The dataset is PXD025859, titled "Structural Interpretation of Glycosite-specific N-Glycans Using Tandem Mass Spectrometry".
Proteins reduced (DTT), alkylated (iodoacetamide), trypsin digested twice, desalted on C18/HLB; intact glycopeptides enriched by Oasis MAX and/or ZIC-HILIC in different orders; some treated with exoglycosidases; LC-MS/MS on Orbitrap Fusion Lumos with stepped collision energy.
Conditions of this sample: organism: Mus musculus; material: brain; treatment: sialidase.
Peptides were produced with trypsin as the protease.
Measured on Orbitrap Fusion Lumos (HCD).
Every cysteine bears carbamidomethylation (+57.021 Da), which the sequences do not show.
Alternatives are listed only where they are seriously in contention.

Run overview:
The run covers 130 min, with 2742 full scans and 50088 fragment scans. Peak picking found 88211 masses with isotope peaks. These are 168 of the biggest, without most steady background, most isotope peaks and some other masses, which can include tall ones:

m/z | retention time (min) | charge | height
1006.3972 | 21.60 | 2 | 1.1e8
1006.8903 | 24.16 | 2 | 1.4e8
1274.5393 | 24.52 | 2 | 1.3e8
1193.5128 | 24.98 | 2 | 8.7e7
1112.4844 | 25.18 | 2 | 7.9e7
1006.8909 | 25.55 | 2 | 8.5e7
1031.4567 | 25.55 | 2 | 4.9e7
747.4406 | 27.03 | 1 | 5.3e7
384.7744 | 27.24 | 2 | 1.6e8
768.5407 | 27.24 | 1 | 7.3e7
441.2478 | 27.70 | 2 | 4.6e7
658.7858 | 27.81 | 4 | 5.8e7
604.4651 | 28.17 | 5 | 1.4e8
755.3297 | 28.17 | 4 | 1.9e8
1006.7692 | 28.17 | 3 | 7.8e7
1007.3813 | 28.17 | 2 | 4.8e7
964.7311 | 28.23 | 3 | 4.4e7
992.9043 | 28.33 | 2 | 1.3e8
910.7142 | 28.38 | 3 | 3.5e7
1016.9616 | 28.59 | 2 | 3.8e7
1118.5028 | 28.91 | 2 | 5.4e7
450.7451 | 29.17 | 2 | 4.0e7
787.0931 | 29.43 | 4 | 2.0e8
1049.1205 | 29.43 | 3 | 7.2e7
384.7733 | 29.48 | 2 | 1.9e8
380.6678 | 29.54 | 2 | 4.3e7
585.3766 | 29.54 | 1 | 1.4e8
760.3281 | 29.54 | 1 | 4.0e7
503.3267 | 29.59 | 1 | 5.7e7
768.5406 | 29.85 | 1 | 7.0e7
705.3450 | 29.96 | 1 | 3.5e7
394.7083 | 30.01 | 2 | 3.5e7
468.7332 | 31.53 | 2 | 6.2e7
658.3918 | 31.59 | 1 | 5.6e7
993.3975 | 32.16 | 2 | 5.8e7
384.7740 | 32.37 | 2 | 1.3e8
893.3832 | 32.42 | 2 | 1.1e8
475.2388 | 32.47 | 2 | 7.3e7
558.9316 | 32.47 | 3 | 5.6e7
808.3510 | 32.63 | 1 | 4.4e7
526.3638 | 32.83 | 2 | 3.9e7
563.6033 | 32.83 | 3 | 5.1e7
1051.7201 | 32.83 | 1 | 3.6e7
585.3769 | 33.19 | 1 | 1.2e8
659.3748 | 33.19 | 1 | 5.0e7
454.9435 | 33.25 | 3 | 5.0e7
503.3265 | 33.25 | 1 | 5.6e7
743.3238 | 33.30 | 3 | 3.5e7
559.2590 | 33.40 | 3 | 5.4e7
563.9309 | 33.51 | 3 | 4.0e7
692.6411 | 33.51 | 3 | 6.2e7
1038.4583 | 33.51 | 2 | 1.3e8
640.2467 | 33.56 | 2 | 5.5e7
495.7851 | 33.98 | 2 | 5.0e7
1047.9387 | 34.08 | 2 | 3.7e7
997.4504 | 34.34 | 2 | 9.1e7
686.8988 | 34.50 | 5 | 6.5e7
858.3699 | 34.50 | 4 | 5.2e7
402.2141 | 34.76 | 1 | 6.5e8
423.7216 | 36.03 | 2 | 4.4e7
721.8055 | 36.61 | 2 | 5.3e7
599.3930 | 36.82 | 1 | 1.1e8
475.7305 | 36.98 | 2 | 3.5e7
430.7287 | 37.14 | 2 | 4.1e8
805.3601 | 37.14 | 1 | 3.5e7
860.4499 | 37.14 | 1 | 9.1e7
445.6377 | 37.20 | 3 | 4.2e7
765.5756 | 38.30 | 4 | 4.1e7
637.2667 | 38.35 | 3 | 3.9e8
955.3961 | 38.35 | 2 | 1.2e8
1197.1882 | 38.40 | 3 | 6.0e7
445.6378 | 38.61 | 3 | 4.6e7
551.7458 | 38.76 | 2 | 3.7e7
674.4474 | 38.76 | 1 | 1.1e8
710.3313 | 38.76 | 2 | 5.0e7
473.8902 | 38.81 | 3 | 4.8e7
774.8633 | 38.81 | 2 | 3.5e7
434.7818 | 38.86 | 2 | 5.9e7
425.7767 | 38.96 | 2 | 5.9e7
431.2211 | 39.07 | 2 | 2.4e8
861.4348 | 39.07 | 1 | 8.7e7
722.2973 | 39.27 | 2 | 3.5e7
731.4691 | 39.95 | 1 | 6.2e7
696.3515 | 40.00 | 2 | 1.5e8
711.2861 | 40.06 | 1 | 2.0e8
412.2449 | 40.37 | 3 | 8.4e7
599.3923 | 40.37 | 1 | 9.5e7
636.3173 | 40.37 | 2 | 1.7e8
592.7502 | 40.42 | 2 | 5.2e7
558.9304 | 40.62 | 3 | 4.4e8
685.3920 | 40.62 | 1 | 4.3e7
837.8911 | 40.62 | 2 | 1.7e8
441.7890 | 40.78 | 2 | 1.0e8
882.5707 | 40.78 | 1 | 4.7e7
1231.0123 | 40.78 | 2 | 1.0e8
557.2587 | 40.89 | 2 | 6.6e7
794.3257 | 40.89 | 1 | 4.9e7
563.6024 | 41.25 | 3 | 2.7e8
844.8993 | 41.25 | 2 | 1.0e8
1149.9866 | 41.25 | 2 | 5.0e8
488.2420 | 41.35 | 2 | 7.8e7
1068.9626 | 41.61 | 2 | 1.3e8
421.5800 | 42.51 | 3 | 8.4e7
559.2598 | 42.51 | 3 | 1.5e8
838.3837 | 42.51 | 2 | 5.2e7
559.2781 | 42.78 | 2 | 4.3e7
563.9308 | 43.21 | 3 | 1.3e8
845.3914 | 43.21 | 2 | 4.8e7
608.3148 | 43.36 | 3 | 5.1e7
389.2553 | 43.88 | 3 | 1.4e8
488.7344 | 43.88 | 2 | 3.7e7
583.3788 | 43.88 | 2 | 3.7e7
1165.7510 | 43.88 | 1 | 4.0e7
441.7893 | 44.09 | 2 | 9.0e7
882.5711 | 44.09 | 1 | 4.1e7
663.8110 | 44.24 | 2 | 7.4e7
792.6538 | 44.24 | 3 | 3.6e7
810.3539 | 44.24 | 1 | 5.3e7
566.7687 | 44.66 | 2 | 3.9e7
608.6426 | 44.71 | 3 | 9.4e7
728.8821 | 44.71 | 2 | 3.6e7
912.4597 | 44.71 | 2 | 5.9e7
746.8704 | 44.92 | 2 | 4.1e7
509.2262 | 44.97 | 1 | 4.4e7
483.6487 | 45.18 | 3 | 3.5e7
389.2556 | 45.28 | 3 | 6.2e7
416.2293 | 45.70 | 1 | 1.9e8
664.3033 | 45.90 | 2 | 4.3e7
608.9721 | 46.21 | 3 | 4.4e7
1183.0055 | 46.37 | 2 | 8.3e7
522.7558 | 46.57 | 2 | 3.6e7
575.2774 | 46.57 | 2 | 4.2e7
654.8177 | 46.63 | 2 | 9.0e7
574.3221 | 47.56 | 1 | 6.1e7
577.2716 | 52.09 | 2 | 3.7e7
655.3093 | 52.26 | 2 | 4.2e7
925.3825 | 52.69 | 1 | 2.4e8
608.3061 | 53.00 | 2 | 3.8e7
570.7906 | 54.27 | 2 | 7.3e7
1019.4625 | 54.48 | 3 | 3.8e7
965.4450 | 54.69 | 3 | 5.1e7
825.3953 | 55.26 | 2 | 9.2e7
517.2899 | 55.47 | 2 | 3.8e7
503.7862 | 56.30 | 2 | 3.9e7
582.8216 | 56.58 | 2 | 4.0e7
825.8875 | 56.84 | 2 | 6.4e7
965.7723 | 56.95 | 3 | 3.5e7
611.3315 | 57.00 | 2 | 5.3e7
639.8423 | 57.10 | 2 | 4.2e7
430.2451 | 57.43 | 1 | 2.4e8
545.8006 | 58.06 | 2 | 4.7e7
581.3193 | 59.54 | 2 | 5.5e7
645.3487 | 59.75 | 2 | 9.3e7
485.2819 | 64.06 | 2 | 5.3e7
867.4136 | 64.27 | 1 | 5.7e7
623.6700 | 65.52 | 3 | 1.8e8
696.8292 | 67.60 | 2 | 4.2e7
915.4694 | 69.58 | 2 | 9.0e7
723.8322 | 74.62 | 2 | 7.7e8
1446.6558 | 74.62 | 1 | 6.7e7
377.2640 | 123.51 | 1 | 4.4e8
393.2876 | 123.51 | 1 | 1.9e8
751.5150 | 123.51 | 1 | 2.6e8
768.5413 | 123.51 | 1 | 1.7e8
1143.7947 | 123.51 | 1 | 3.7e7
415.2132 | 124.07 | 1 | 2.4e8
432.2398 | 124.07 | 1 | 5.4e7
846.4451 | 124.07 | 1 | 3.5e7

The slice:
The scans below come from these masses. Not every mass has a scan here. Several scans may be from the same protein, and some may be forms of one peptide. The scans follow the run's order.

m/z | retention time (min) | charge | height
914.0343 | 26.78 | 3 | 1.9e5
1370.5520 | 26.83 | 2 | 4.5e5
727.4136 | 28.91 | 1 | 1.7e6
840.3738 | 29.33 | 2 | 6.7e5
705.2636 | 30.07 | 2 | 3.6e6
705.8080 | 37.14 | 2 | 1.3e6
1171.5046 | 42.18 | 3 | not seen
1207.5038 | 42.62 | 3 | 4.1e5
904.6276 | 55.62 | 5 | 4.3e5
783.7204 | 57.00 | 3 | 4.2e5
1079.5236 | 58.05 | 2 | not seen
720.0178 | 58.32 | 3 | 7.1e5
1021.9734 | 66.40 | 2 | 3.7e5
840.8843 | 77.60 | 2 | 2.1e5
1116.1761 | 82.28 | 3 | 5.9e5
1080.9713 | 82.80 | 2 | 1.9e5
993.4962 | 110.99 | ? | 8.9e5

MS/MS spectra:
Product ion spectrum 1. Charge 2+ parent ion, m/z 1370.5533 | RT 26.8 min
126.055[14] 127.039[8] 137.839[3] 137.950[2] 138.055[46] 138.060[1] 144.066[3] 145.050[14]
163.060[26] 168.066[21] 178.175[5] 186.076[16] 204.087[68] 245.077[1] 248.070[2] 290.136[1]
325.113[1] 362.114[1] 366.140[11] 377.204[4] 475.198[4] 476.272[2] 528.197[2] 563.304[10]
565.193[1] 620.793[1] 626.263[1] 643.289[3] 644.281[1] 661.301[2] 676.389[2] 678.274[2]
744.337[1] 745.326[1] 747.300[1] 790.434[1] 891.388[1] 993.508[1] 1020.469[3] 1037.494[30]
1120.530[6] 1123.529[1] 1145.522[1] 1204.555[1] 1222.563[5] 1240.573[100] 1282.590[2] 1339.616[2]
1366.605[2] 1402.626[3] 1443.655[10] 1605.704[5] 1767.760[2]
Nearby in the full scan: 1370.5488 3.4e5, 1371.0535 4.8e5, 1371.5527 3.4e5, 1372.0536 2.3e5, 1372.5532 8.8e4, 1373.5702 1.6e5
Annotated peaks: 377.20 y3 +TEK | 476.27 y4 +V | 563.30 y5 +S | 676.39 y6 +I | 790.43 y7 +N | 248.07 b2 +SC | 362.11 b3 +N | 475.20 b4 +I | 661.30 b6 +SV | 891.39 b8 +TE | 643.29 b6-H2O | 744.34 b7-H2O | 745.33 b7-NH3 | 138.06 HexNAc fragment | 144.07 HexNAc fragment | 168.07 HexNAc-2H2O | 186.08 HexNAc-H2O | 204.09 HexNAc | 366.14 HexHexNAc | 528.20 Hex2HexNAc | 620.79 Y1(2+) | 1037.49 Y0 | 1240.57 Y1 | 1443.66 Y2 | 1605.70 Y3 | 1767.76 Y4
Sequences that fit:
  SCNISVTEK carrying about 1703 Da of N-glycan of unsettled composition (0.90)
From: Embigin (Emb, P21995)

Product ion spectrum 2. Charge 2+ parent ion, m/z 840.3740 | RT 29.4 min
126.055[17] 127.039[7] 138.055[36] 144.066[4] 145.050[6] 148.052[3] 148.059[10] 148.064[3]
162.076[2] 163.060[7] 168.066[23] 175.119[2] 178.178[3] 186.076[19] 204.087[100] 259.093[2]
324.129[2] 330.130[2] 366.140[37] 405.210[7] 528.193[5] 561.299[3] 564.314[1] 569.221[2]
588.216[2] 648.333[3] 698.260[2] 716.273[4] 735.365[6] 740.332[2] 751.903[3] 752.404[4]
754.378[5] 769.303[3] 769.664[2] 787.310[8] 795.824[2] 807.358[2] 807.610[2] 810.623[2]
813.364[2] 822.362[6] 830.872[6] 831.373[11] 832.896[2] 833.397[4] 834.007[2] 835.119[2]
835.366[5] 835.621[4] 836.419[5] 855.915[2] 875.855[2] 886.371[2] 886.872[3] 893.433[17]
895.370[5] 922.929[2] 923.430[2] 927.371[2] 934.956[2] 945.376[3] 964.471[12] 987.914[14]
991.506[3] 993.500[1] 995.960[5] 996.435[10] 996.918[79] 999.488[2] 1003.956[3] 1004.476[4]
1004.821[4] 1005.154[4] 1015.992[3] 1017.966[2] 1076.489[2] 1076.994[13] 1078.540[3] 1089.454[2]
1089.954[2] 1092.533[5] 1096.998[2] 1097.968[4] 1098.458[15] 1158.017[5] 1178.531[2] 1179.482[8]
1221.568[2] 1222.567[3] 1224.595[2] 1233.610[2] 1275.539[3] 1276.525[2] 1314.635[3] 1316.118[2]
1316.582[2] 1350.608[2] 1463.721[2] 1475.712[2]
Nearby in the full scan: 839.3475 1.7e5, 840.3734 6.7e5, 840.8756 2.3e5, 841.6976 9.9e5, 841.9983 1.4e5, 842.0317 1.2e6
Annotated peaks: 175.12 y1 +R | 405.21 y3 +TE | 561.30 y5 +GV | 648.33 y6 +S | 735.37 y7 +S | 836.42 y8 +T | 893.43 y9 +G | 964.47 y10 +A | 1092.53 y11 +Q | 1221.57 y12 +E | 1350.61 y13 +Q[+0.9840] | 740.33 y14(2+) +E | 330.13 b3 +EAE | 588.22 b5 +Q[+0.9840]E | 716.27 b6 +Q | 787.31 b7 +A | 945.38 b9 +GT | 1275.54 b13 | 698.26 b6-H2O | 769.30 b7-H2O | 927.37 b9-H2O | 831.37 precursor-H2O(2+) | 1222.57 y12 iso1
Sequences that fit:
  EAEQ[+0.9840]EQAGTSSGVTER (0.85)
  EAEQEQ[+0.9840]AGTSSGVTER (0.10)
From: Ubiquitin carboxyl-terminal hydrolase 11 (Usp11, Q99K46)

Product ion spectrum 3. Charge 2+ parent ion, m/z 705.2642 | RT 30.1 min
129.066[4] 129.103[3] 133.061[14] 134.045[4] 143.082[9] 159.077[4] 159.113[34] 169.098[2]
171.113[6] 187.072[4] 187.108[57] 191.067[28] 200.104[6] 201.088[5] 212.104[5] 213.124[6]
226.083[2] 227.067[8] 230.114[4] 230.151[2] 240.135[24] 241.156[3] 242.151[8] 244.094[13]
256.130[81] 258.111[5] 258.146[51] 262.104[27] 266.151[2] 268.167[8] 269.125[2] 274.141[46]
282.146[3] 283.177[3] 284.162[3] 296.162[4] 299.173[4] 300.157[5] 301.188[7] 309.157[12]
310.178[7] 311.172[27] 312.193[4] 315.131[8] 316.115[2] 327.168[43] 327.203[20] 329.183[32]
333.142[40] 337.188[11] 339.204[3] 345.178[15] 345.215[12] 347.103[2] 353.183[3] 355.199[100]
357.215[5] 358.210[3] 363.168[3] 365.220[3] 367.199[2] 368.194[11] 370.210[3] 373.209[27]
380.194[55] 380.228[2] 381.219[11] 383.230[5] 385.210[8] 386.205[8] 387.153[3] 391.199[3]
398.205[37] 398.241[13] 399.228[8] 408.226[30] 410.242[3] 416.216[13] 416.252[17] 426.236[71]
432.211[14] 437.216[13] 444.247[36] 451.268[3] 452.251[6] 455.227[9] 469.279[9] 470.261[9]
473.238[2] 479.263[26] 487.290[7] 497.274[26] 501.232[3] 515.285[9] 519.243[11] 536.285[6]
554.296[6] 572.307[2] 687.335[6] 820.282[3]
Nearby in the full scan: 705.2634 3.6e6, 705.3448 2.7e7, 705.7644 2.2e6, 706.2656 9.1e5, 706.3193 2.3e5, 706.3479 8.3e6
Annotated peaks: 133.06 y1 +N | 262.10 y2 +E | 333.14 y3 +A | 159.08 b2 +SA | 820.28 b8 | 244.09 y2-H2O | 315.13 y3-H2O | 316.12 y3-NH3
Sequences that fit:
  SAGEECDAAEGAEN (0.25)
From: 14-3-3 protein theta (Ywhaq, P68254), if the peptide is right

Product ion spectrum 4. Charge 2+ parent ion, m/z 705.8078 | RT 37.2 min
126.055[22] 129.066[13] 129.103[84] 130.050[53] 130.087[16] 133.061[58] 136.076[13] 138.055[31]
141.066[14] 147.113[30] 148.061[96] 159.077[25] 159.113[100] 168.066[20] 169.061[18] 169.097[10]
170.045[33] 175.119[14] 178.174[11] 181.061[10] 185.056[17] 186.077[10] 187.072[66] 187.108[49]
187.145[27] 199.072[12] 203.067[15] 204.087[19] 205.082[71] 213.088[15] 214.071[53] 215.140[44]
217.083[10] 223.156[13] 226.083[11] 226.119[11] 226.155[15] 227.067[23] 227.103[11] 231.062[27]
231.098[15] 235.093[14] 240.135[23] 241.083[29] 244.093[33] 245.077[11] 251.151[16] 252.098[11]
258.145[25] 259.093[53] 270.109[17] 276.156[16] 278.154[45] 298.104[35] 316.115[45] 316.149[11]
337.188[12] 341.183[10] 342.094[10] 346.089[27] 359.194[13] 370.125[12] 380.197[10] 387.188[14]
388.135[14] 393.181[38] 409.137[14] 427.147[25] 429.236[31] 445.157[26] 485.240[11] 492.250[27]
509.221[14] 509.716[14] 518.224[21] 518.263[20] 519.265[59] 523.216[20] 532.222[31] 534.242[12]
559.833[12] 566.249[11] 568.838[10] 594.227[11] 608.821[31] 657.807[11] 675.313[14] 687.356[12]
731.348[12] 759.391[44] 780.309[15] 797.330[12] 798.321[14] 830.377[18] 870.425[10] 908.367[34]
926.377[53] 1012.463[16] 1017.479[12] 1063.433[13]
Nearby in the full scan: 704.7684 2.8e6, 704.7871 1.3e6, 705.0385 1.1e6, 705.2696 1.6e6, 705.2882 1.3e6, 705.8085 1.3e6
Annotated peaks: 235.09 y2 +TD | 485.24 y4 +HI | 187.07 b2 +EG | 798.32 b7 | 926.38 b8 +Q | 1063.43 b9 +H | 532.22 b9(2+) | 217.08 y2-H2O | 169.06 b2-H2O | 594.23 b6-H2O | 780.31 b7-H2O | 908.37 b8-H2O | 523.22 b9-H2O(2+) | 159.08 a2
Sequences that fit:
  EGSSHNWQHITD (0.60)
From: Aspartate aminotransferase, mitochondrial (Got2, P05202), if the peptide is right

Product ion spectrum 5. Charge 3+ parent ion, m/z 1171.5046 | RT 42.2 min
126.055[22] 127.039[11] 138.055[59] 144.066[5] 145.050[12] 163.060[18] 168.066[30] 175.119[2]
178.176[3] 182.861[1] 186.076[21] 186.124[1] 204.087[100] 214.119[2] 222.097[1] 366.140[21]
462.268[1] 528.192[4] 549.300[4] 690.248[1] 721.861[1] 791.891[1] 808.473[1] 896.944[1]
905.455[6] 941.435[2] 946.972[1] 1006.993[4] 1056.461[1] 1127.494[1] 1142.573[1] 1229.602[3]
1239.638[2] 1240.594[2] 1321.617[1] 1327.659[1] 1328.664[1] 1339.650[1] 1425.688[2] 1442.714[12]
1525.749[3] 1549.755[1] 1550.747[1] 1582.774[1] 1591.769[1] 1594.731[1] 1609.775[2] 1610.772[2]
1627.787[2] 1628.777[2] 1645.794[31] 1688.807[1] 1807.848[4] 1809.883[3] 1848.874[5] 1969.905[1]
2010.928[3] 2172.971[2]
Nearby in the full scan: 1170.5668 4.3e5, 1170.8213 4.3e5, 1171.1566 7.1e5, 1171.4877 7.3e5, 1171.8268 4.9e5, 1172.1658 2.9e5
Annotated peaks: 175.12 y1 +R | 941.44 y8 | 1056.46 y9 +D | 1127.49 y10 +A | 1240.59 y11 +L | 1339.65 y12 +V | 1582.77 y15 +SGV | 791.89 y15(2+) | 138.06 HexNAc fragment | 144.07 HexNAc fragment | 168.07 HexNAc-2H2O | 186.08 HexNAc-H2O | 204.09 HexNAc | 366.14 HexHexNAc | 528.19 Hex2HexNAc | 905.46 Y0(2+) | 1006.99 Y1(2+)
Sequences that fit:
  N[+1702.5813]ISGVVLADHSGSFHNR (0.90)
From: Nicastrin (Ncstn, P57716)

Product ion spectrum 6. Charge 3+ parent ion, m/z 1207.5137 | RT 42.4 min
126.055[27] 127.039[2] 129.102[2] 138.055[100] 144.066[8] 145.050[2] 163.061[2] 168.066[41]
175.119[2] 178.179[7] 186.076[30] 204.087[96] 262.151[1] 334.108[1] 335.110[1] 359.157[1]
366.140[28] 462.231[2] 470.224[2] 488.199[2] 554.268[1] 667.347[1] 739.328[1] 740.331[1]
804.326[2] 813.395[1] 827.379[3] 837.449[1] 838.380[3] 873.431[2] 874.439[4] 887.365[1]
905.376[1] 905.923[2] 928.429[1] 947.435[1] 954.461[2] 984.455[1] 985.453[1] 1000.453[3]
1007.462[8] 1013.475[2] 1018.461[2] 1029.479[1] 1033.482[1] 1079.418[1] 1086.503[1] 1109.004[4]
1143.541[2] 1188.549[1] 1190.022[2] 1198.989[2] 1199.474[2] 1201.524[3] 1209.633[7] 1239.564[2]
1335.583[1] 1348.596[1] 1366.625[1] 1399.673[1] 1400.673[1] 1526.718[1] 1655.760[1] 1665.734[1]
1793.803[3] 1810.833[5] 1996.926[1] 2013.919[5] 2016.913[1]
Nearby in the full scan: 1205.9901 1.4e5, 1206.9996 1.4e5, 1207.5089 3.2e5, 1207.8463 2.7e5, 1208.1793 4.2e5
Annotated peaks: 359.16 b3 +KDD | 488.20 b4 +E | 827.38 b7 +PLE | 928.43 b8 +T | 1029.48 b9 +T | 1086.50 b10 +G | 1201.52 b11 +D | 1348.60 b12 +F | 129.10 y1-H2O | 138.06 HexNAc fragment | 144.07 HexNAc fragment | 168.07 HexNAc-2H2O | 186.08 HexNAc-H2O | 204.09 HexNAc | 366.14 HexHexNAc | 905.92 Y0(2+) | 1007.46 Y1(2+) | 1109.00 Y2(2+) | 1190.02 Y3(2+) | 1810.83 Y0 | 2013.92 Y1
Sequences that fit:
  KDDEPLETTGDFNTTK, glycosylated (about 1810 Da of glycan, composition uncertain) (0.90)
From: Embigin (Emb, P21995)

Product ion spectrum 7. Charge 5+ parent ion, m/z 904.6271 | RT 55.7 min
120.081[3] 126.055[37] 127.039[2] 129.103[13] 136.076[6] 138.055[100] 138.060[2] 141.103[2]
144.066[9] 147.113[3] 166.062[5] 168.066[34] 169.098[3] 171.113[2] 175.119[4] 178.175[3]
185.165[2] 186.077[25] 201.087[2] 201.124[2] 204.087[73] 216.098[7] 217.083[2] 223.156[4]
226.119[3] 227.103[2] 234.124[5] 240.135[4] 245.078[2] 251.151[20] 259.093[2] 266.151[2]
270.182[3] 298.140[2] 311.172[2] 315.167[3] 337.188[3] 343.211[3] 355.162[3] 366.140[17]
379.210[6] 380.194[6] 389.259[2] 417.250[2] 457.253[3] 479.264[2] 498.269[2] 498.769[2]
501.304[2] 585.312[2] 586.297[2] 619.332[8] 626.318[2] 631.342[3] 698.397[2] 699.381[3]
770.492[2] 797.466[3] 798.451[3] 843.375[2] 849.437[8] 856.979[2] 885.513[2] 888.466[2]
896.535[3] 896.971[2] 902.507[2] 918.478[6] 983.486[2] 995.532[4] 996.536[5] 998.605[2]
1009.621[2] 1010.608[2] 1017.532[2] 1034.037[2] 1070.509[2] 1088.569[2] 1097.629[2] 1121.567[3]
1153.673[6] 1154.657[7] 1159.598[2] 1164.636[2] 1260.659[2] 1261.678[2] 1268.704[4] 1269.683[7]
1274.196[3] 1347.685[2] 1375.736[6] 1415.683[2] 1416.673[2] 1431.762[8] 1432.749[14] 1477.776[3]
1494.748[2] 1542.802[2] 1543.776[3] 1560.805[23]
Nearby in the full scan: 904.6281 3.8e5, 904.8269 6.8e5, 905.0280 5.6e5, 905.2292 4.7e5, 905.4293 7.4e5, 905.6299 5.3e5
Annotated peaks: none
Sequences that fit: unassigned

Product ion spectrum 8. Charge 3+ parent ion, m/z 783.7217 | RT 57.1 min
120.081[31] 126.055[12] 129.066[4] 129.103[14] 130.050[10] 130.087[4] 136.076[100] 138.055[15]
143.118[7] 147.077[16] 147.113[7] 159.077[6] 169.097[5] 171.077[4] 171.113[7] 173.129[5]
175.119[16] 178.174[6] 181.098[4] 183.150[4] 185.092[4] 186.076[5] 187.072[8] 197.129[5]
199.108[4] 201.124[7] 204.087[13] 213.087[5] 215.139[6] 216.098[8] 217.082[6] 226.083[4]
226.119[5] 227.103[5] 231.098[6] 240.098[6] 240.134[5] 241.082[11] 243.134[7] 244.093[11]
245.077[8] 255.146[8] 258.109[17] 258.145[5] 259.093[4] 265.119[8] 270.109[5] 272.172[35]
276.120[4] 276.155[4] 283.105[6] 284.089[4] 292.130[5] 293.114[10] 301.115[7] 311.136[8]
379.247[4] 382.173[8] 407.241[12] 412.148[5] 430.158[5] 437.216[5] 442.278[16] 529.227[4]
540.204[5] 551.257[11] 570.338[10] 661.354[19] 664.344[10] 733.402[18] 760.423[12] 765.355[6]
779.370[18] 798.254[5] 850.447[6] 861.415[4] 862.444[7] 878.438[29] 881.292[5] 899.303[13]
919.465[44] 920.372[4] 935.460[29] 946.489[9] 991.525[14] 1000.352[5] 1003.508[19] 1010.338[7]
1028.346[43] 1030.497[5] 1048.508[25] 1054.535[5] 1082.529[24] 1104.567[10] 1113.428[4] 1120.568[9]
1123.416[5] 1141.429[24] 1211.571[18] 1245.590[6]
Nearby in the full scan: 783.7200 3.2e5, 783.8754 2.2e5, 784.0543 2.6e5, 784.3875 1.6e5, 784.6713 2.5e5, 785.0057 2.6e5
Annotated peaks: 147.11 y1 +K | 276.16 y2 +E | 661.35 y6 | 760.42 y7 +V | 946.49 y9 +GE | 1003.51 y10 +G | 765.36 y14(2+) | 171.11 b2 +AV | 407.24 b4 +VH | 935.46 b9 | 1082.53 b10 +F | 1245.59 b11 +Y | 129.10 y1-H2O | 130.09 y1-NH3 | 258.15 y2-H2O | 143.12 a2 | 379.25 a4 | 1054.54 a10 | 216.10 internal TGG | 226.08 internal GGE-H2O | 244.09 internal GGE | 529.23 internal PTNTD | 120.08 imm. F | 136.08 imm. Y
Sequences that fit:
  AVVHPTNTDFYTGGEVGNTLEK (0.99)
From: Core histone macro-H2A.1 (Macroh2a1, Q9QZQ8)

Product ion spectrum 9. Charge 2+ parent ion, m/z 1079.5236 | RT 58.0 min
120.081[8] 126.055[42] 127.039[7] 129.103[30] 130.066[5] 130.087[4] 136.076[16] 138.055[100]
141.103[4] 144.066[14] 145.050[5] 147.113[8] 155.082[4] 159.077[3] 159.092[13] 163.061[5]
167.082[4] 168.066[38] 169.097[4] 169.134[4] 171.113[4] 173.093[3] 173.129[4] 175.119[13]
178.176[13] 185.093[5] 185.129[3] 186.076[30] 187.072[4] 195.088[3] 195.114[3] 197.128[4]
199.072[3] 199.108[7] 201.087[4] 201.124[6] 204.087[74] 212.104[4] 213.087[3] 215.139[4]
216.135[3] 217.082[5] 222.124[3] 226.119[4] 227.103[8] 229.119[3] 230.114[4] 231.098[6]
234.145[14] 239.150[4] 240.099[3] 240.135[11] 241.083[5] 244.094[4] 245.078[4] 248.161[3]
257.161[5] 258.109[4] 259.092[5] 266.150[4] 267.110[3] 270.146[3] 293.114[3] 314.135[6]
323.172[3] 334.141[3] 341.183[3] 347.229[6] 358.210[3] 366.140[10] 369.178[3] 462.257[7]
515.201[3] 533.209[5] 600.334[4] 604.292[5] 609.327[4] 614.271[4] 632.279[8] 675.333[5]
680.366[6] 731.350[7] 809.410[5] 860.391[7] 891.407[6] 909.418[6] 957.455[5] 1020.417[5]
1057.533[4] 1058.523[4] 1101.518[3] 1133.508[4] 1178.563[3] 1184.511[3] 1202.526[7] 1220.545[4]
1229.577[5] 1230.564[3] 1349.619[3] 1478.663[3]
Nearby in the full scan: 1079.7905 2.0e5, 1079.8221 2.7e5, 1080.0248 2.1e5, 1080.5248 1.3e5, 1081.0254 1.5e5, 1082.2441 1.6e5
Annotated peaks: 147.11 y1 +K | 234.15 y2 +S | 347.23 y3 +I | 462.26 y4 +D | 609.33 y5 +F | 680.37 y6 +A | 809.41 y7 +E | 1101.52 y9 +YQ[+0.9840] | 1229.58 y11 +GA | 257.16 b2 +KQ | 358.21 b3 +T | 600.33 b5 +IE | 1057.53 b10 | 1349.62 b12 +YQ[+0.9840] | 675.33 b12(2+) | 1478.66 b13 +E | 129.10 y1-H2O | 130.09 y1-NH3 | 216.14 y2-H2O | 239.15 b2-H2O | 240.14 b2-NH3 | 341.18 b3-NH3 | 120.08 imm. F | 136.08 imm. Y
Sequences that fit:
  KQTIENSQGAYQ[+0.9840]EAFDISK (0.98)
From: 14-3-3 protein theta (Ywhaq, P68254)

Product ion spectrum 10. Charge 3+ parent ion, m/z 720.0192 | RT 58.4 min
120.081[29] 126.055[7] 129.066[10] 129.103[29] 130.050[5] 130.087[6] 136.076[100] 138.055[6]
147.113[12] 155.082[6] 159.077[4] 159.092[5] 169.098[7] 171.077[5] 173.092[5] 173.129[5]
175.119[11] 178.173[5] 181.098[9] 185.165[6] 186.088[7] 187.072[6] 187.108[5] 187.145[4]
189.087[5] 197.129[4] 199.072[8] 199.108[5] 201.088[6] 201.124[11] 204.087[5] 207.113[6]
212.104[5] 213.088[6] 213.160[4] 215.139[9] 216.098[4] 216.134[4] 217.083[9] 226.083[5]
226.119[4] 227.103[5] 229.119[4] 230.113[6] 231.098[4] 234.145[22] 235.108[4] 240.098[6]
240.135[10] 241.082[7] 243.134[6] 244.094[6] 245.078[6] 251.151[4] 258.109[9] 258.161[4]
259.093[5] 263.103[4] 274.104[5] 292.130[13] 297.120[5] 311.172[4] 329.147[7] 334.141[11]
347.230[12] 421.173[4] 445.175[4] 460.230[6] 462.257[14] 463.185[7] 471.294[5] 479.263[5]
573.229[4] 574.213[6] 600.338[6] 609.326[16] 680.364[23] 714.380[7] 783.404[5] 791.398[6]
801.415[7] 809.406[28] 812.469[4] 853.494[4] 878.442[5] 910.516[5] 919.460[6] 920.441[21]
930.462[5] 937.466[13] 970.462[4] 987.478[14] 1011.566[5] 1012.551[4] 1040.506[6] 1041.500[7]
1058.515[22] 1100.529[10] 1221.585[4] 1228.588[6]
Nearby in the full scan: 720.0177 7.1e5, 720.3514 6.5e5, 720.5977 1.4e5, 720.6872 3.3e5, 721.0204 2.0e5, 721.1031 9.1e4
The same neutral mass as scan 9, in a different charge state and at about the same time. A modification may sit on another residue here, which would move the fragments between the two sites. The peaks in common include that scan's b5, y1, y2, y3, y4, y5, y6 and y7.
Annotated peaks: 147.11 y1 +K | 234.15 y2 +S | 347.23 y3 +I | 462.26 y4 +D | 609.33 y5 +F | 680.36 y6 +A | 809.41 y7 +E | 937.47 y8 +Q | 1100.53 y9 +Y | 1228.59 y11 +GA | 471.29 b4 | 600.34 b5 +E | 714.38 b6 +N | 801.42 b7 +S | 930.46 b8 +Q[+0.9840] | 987.48 b9 +G | 1058.52 b10 +A | 1221.59 b11 +Y | 129.10 y1-H2O | 130.09 y1-NH3 | 216.13 y2-H2O | 791.40 y7-H2O | 919.46 y8-H2O | 920.44 y8-NH3 | 460.23 y8-H2O(2+) | 240.14 b2-NH3 | 120.08 b2-H2O(2+) | 783.40 b7-H2O | 1040.51 b10-H2O | 129.07 internal GA | 159.08 internal Q[+0.9840]G-CO | 173.09 internal EA-CO | 173.13 internal IS-CO | 187.07 internal Q[+0.9840]G | 187.15 internal TI-CO | 189.09 internal SQ[+0.9840]-CO | 197.13 internal TI-H2O | 199.07 internal SQ[+0.9840]-H2O | 201.09 internal EA | 201.12 internal IS | 207.11 internal AY-CO | 212.10 internal QT-H2O | 215.14 internal TI | 216.10 internal EN-CO | 217.08 internal SQ[+0.9840] | 226.08 internal EN-H2O | 229.12 internal DI | 230.11 internal QT | 235.11 internal AY | 240.10 internal QE-H2O | 243.13 internal IE | 244.09 internal EN | 258.11 internal QE | 263.10 internal FD | 274.10 internal SQ[+0.9840]G | 292.13 internal YQ | 329.15 internal QEA | 334.14 internal AFD | 421.17 internal YQE | 463.19 internal EAFD | 136.08 imm. Y
Sequences that fit:
  KQTIENSQ[+0.9840]GAYQEAFDISK (0.99)
From: 14-3-3 protein theta (Ywhaq, P68254)

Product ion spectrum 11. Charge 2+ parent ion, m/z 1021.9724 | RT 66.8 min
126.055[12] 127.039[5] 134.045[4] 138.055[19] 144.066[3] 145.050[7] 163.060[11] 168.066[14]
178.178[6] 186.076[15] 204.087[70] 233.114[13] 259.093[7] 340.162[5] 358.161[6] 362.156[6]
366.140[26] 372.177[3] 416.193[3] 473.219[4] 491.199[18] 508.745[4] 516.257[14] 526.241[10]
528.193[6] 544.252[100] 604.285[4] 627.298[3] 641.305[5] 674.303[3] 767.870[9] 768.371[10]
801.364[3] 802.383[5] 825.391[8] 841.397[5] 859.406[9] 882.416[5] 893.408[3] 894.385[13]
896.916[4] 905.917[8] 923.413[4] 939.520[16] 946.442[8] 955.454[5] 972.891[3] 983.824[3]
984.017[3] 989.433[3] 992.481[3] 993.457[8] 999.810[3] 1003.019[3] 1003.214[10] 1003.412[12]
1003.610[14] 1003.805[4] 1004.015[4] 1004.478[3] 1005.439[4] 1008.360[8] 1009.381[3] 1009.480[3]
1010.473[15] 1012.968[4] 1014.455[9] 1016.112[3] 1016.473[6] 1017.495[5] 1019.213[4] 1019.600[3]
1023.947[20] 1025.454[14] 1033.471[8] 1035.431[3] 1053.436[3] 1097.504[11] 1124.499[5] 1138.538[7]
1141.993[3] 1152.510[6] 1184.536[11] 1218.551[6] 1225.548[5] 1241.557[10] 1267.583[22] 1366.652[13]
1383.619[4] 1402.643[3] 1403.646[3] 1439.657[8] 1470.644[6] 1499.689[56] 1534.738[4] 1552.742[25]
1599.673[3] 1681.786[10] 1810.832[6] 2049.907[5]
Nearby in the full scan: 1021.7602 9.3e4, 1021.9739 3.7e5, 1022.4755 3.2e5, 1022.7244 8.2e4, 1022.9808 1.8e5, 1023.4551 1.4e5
Annotated peaks: 134.05 y1 +D | 233.11 y2 +V | 362.16 y3 +E | 491.20 y4 +E | 604.29 y5 +I | 802.38 y7 +PT | 859.41 y8 +G | 946.44 y9 +S | 1033.47 y10 +S | 1218.55 y13 +GGA | 1402.64 y15 +PS | 1499.69 y16 +P | 416.19 b5 | 473.22 b6 +G | 544.25 b7 +A | 641.31 b8 +P | 825.39 b10 +PS | 882.42 b11 +G | 1010.47 b13 +GA | 1097.50 b14 +S | 1184.54 b15 +S | 1241.56 b16 +G | 1439.66 b18 +PT | 1552.74 b19 +I | 1681.79 b20 +E | 1810.83 b21 +E | 841.40 y8-H2O | 526.24 b7-H2O | 1534.74 b19-H2O | 516.26 a7 | 1012.97 precursor-H2O(2+) | 259.09 internal EE | 340.16 internal PGGGA | 358.16 internal EEV | 372.18 internal IEE | 1403.65 y15 iso1
Sequences that fit:
  GFPGGGAPPSGGASSGPTIEEVD (0.99)
From: Heat shock cognate 71 kDa protein (Hspa8, P63017)

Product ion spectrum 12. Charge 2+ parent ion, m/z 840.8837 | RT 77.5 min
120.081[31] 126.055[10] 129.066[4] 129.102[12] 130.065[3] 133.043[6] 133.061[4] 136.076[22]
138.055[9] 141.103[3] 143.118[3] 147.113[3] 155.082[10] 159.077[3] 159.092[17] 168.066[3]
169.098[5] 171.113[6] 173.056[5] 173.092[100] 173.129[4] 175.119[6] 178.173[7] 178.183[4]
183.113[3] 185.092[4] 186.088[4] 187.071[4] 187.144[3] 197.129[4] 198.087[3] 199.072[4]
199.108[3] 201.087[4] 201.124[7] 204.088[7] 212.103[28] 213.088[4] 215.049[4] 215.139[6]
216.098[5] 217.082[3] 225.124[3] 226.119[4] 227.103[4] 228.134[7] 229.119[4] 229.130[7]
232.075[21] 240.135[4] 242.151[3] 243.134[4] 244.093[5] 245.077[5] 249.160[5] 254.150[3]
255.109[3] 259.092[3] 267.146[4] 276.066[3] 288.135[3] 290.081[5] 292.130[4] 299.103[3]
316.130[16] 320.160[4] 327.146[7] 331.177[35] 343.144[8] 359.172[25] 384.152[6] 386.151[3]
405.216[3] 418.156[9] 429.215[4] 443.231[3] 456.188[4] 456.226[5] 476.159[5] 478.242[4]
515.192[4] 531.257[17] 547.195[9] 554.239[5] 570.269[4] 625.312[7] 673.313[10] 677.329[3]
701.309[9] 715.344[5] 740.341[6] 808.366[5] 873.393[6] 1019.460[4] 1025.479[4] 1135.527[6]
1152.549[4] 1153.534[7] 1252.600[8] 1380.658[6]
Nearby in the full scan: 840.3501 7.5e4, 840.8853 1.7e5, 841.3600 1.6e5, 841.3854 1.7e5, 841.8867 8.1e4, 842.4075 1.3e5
Annotated peaks: 173.09 y2 +PG | 320.16 y3 +F | 531.26 y6 +PGG | 873.39 y10 | 405.22 b3 +LYQ | 677.33 b7 | 808.37 b8 +M | 1019.46 b11 +PGG | 155.08 y2-H2O | 359.17 y4-H2O | 249.16 a2 | 186.09 internal AGG | 198.09 internal SAG-H2O | 212.10 internal PGG | 216.10 internal SAG | 343.14 internal GGMP | 456.23 internal PGGFP | 120.08 imm. F | 136.08 imm. Y
Sequences that fit:
  LYQSAGGMPGGMPGGFPG (0.90)
From: Heat shock cognate 71 kDa protein (Hspa8, P63017)

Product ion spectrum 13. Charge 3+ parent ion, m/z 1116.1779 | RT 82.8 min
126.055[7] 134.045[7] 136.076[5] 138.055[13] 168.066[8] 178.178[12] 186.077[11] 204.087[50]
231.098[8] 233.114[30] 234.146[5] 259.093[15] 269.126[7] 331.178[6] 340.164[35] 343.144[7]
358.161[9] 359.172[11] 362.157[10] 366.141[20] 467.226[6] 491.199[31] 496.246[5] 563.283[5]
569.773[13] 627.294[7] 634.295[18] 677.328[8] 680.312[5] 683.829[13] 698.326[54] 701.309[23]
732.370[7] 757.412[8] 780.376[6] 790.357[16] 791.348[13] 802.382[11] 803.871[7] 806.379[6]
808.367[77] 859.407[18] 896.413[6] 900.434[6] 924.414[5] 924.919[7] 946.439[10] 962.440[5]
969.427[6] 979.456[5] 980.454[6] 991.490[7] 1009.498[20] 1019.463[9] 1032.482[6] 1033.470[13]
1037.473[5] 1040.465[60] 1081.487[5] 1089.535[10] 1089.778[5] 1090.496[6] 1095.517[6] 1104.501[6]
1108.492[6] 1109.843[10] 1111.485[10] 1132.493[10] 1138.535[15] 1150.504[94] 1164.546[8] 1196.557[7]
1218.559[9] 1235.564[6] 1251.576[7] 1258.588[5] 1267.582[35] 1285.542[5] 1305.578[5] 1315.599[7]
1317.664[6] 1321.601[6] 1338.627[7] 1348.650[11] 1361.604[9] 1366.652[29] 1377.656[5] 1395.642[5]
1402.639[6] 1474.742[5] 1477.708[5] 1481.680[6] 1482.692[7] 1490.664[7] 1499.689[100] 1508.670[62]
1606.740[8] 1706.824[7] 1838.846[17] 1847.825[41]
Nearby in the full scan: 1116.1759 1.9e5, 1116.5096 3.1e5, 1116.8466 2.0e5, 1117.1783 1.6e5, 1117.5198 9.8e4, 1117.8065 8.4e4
Compared with scan 11, this peptide measures about 1303.58 Da heavier. Recurring here: scan 11's y4, y7, y8, y9, y10, y13, y15 and y16. Moved by the same mass: that scan's b7 to 1847.83 (b21 here).
Annotated peaks: 134.05 y1 +D | 233.11 y2 +V | 362.16 y3 +E | 491.20 y4 +E | 802.38 y7 +PTI | 859.41 y8 +G | 946.44 y9 +S | 1033.47 y10 +S | 1104.50 y11 +A | 1218.56 y13 +GG | 1305.58 y14 +S | 1402.64 y15 +P | 1499.69 y16 +P | 1838.85 y21 | 563.28 b5 | 677.33 b7 +GG | 808.37 b8 +M | 962.44 b10 +PG | 1019.46 b11 +G | 1150.50 b12 +M | 1361.60 b15 +PGG | 1508.67 b16 +F | 1847.83 b21 | 1481.68 y16-H2O | 790.36 b8-H2O | 791.35 b8-NH3 | 1132.49 b12-H2O | 1490.66 b16-H2O | 780.38 a8 | 231.10 internal EE-CO | 259.09 internal EE | 269.13 internal PGGG | 340.16 internal PGGGA | 343.14 internal GGMP | 358.16 internal EEV | 359.17 internal PGGF | 467.23 internal PPSGGA | 136.08 imm. Y | 1482.69 y16-H2O iso1
Sequences that fit:
  LYQSAGGMPGGMPGGFPGGGAPPSGGASSGPTIEEVD (0.99)
From: Heat shock cognate 71 kDa protein (Hspa8, P63017)

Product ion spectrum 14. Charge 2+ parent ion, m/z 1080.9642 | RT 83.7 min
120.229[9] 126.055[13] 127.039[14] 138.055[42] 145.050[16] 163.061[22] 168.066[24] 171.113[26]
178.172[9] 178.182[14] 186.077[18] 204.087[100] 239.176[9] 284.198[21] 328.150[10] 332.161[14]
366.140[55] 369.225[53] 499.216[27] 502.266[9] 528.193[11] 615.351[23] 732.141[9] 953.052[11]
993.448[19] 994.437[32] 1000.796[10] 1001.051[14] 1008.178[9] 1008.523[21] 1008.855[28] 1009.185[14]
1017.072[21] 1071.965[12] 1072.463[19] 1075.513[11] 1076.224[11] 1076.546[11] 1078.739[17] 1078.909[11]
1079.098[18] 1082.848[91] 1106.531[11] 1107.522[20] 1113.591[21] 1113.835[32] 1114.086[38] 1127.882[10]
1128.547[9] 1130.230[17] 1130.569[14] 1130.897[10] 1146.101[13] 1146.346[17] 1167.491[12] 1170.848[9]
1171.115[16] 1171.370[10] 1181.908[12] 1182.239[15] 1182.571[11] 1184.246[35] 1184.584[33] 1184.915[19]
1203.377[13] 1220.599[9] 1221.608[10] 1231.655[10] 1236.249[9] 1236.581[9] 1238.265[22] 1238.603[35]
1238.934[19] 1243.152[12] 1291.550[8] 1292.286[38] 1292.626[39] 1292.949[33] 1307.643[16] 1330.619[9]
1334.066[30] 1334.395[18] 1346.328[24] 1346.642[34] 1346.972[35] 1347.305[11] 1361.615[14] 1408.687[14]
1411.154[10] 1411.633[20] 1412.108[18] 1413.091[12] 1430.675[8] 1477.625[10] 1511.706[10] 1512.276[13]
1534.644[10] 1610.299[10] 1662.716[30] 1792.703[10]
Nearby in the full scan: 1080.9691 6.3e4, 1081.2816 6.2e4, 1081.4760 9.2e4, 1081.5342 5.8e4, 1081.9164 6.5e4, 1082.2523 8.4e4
Annotated peaks: none
Sequences that fit: unassigned

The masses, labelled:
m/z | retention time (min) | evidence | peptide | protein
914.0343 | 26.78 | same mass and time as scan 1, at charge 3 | SCNISVTEK carrying about 1703 Da of N-glycan of unsettled composition | Emb
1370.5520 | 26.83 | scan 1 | SCNISVTEK carrying about 1703 Da of N-glycan of unsettled composition | Emb
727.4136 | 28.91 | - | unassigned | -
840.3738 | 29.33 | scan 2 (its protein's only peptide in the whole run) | EAEQ[+0.9840]EQAGTSSGVTER (site uncertain) | Usp11 (rests on one peptide)
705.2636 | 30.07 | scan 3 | SAGEECDAAEGAEN (only a guess) | Ywhaq, if the peptide is right
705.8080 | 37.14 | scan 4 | EGSSHNWQHITD (uncertain) | Got2, if the peptide is right
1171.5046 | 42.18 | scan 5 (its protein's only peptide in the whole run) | N[+1702.5813]ISGVVLADHSGSFHNR | Ncstn (rests on one peptide)
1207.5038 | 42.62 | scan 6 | KDDEPLETTGDFNTTK with an N-glycan of about 1810 Da, composition not settled | Emb
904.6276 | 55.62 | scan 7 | unassigned | -
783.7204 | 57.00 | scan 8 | AVVHPTNTDFYTGGEVGNTLEK | Macroh2a1
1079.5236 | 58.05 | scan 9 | KQTIENSQGAYQ[+0.9840]EAFDISK | Ywhaq
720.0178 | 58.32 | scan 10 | KQTIENSQ[+0.9840]GAYQEAFDISK | Ywhaq
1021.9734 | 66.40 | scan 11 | GFPGGGAPPSGGASSGPTIEEVD | Hspa8
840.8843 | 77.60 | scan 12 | LYQSAGGMPGGMPGGFPG | Hspa8
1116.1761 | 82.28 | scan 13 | LYQSAGGMPGGMPGGFPGGGAPPSGGASSGPTIEEVD | Hspa8
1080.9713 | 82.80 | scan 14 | unassigned | -
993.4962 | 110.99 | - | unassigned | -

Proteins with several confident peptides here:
- Scans 1 and 6: 2 peptides of Embigin (Emb, P21995). These scans cover residues 60-68 and 106-121 of its 330 residues.
- Scans 11, 12 and 13: 3 peptides of Heat shock cognate 71 kDa protein (Hspa8, P63017). These scans cover residues 610-646 of its 646 residues.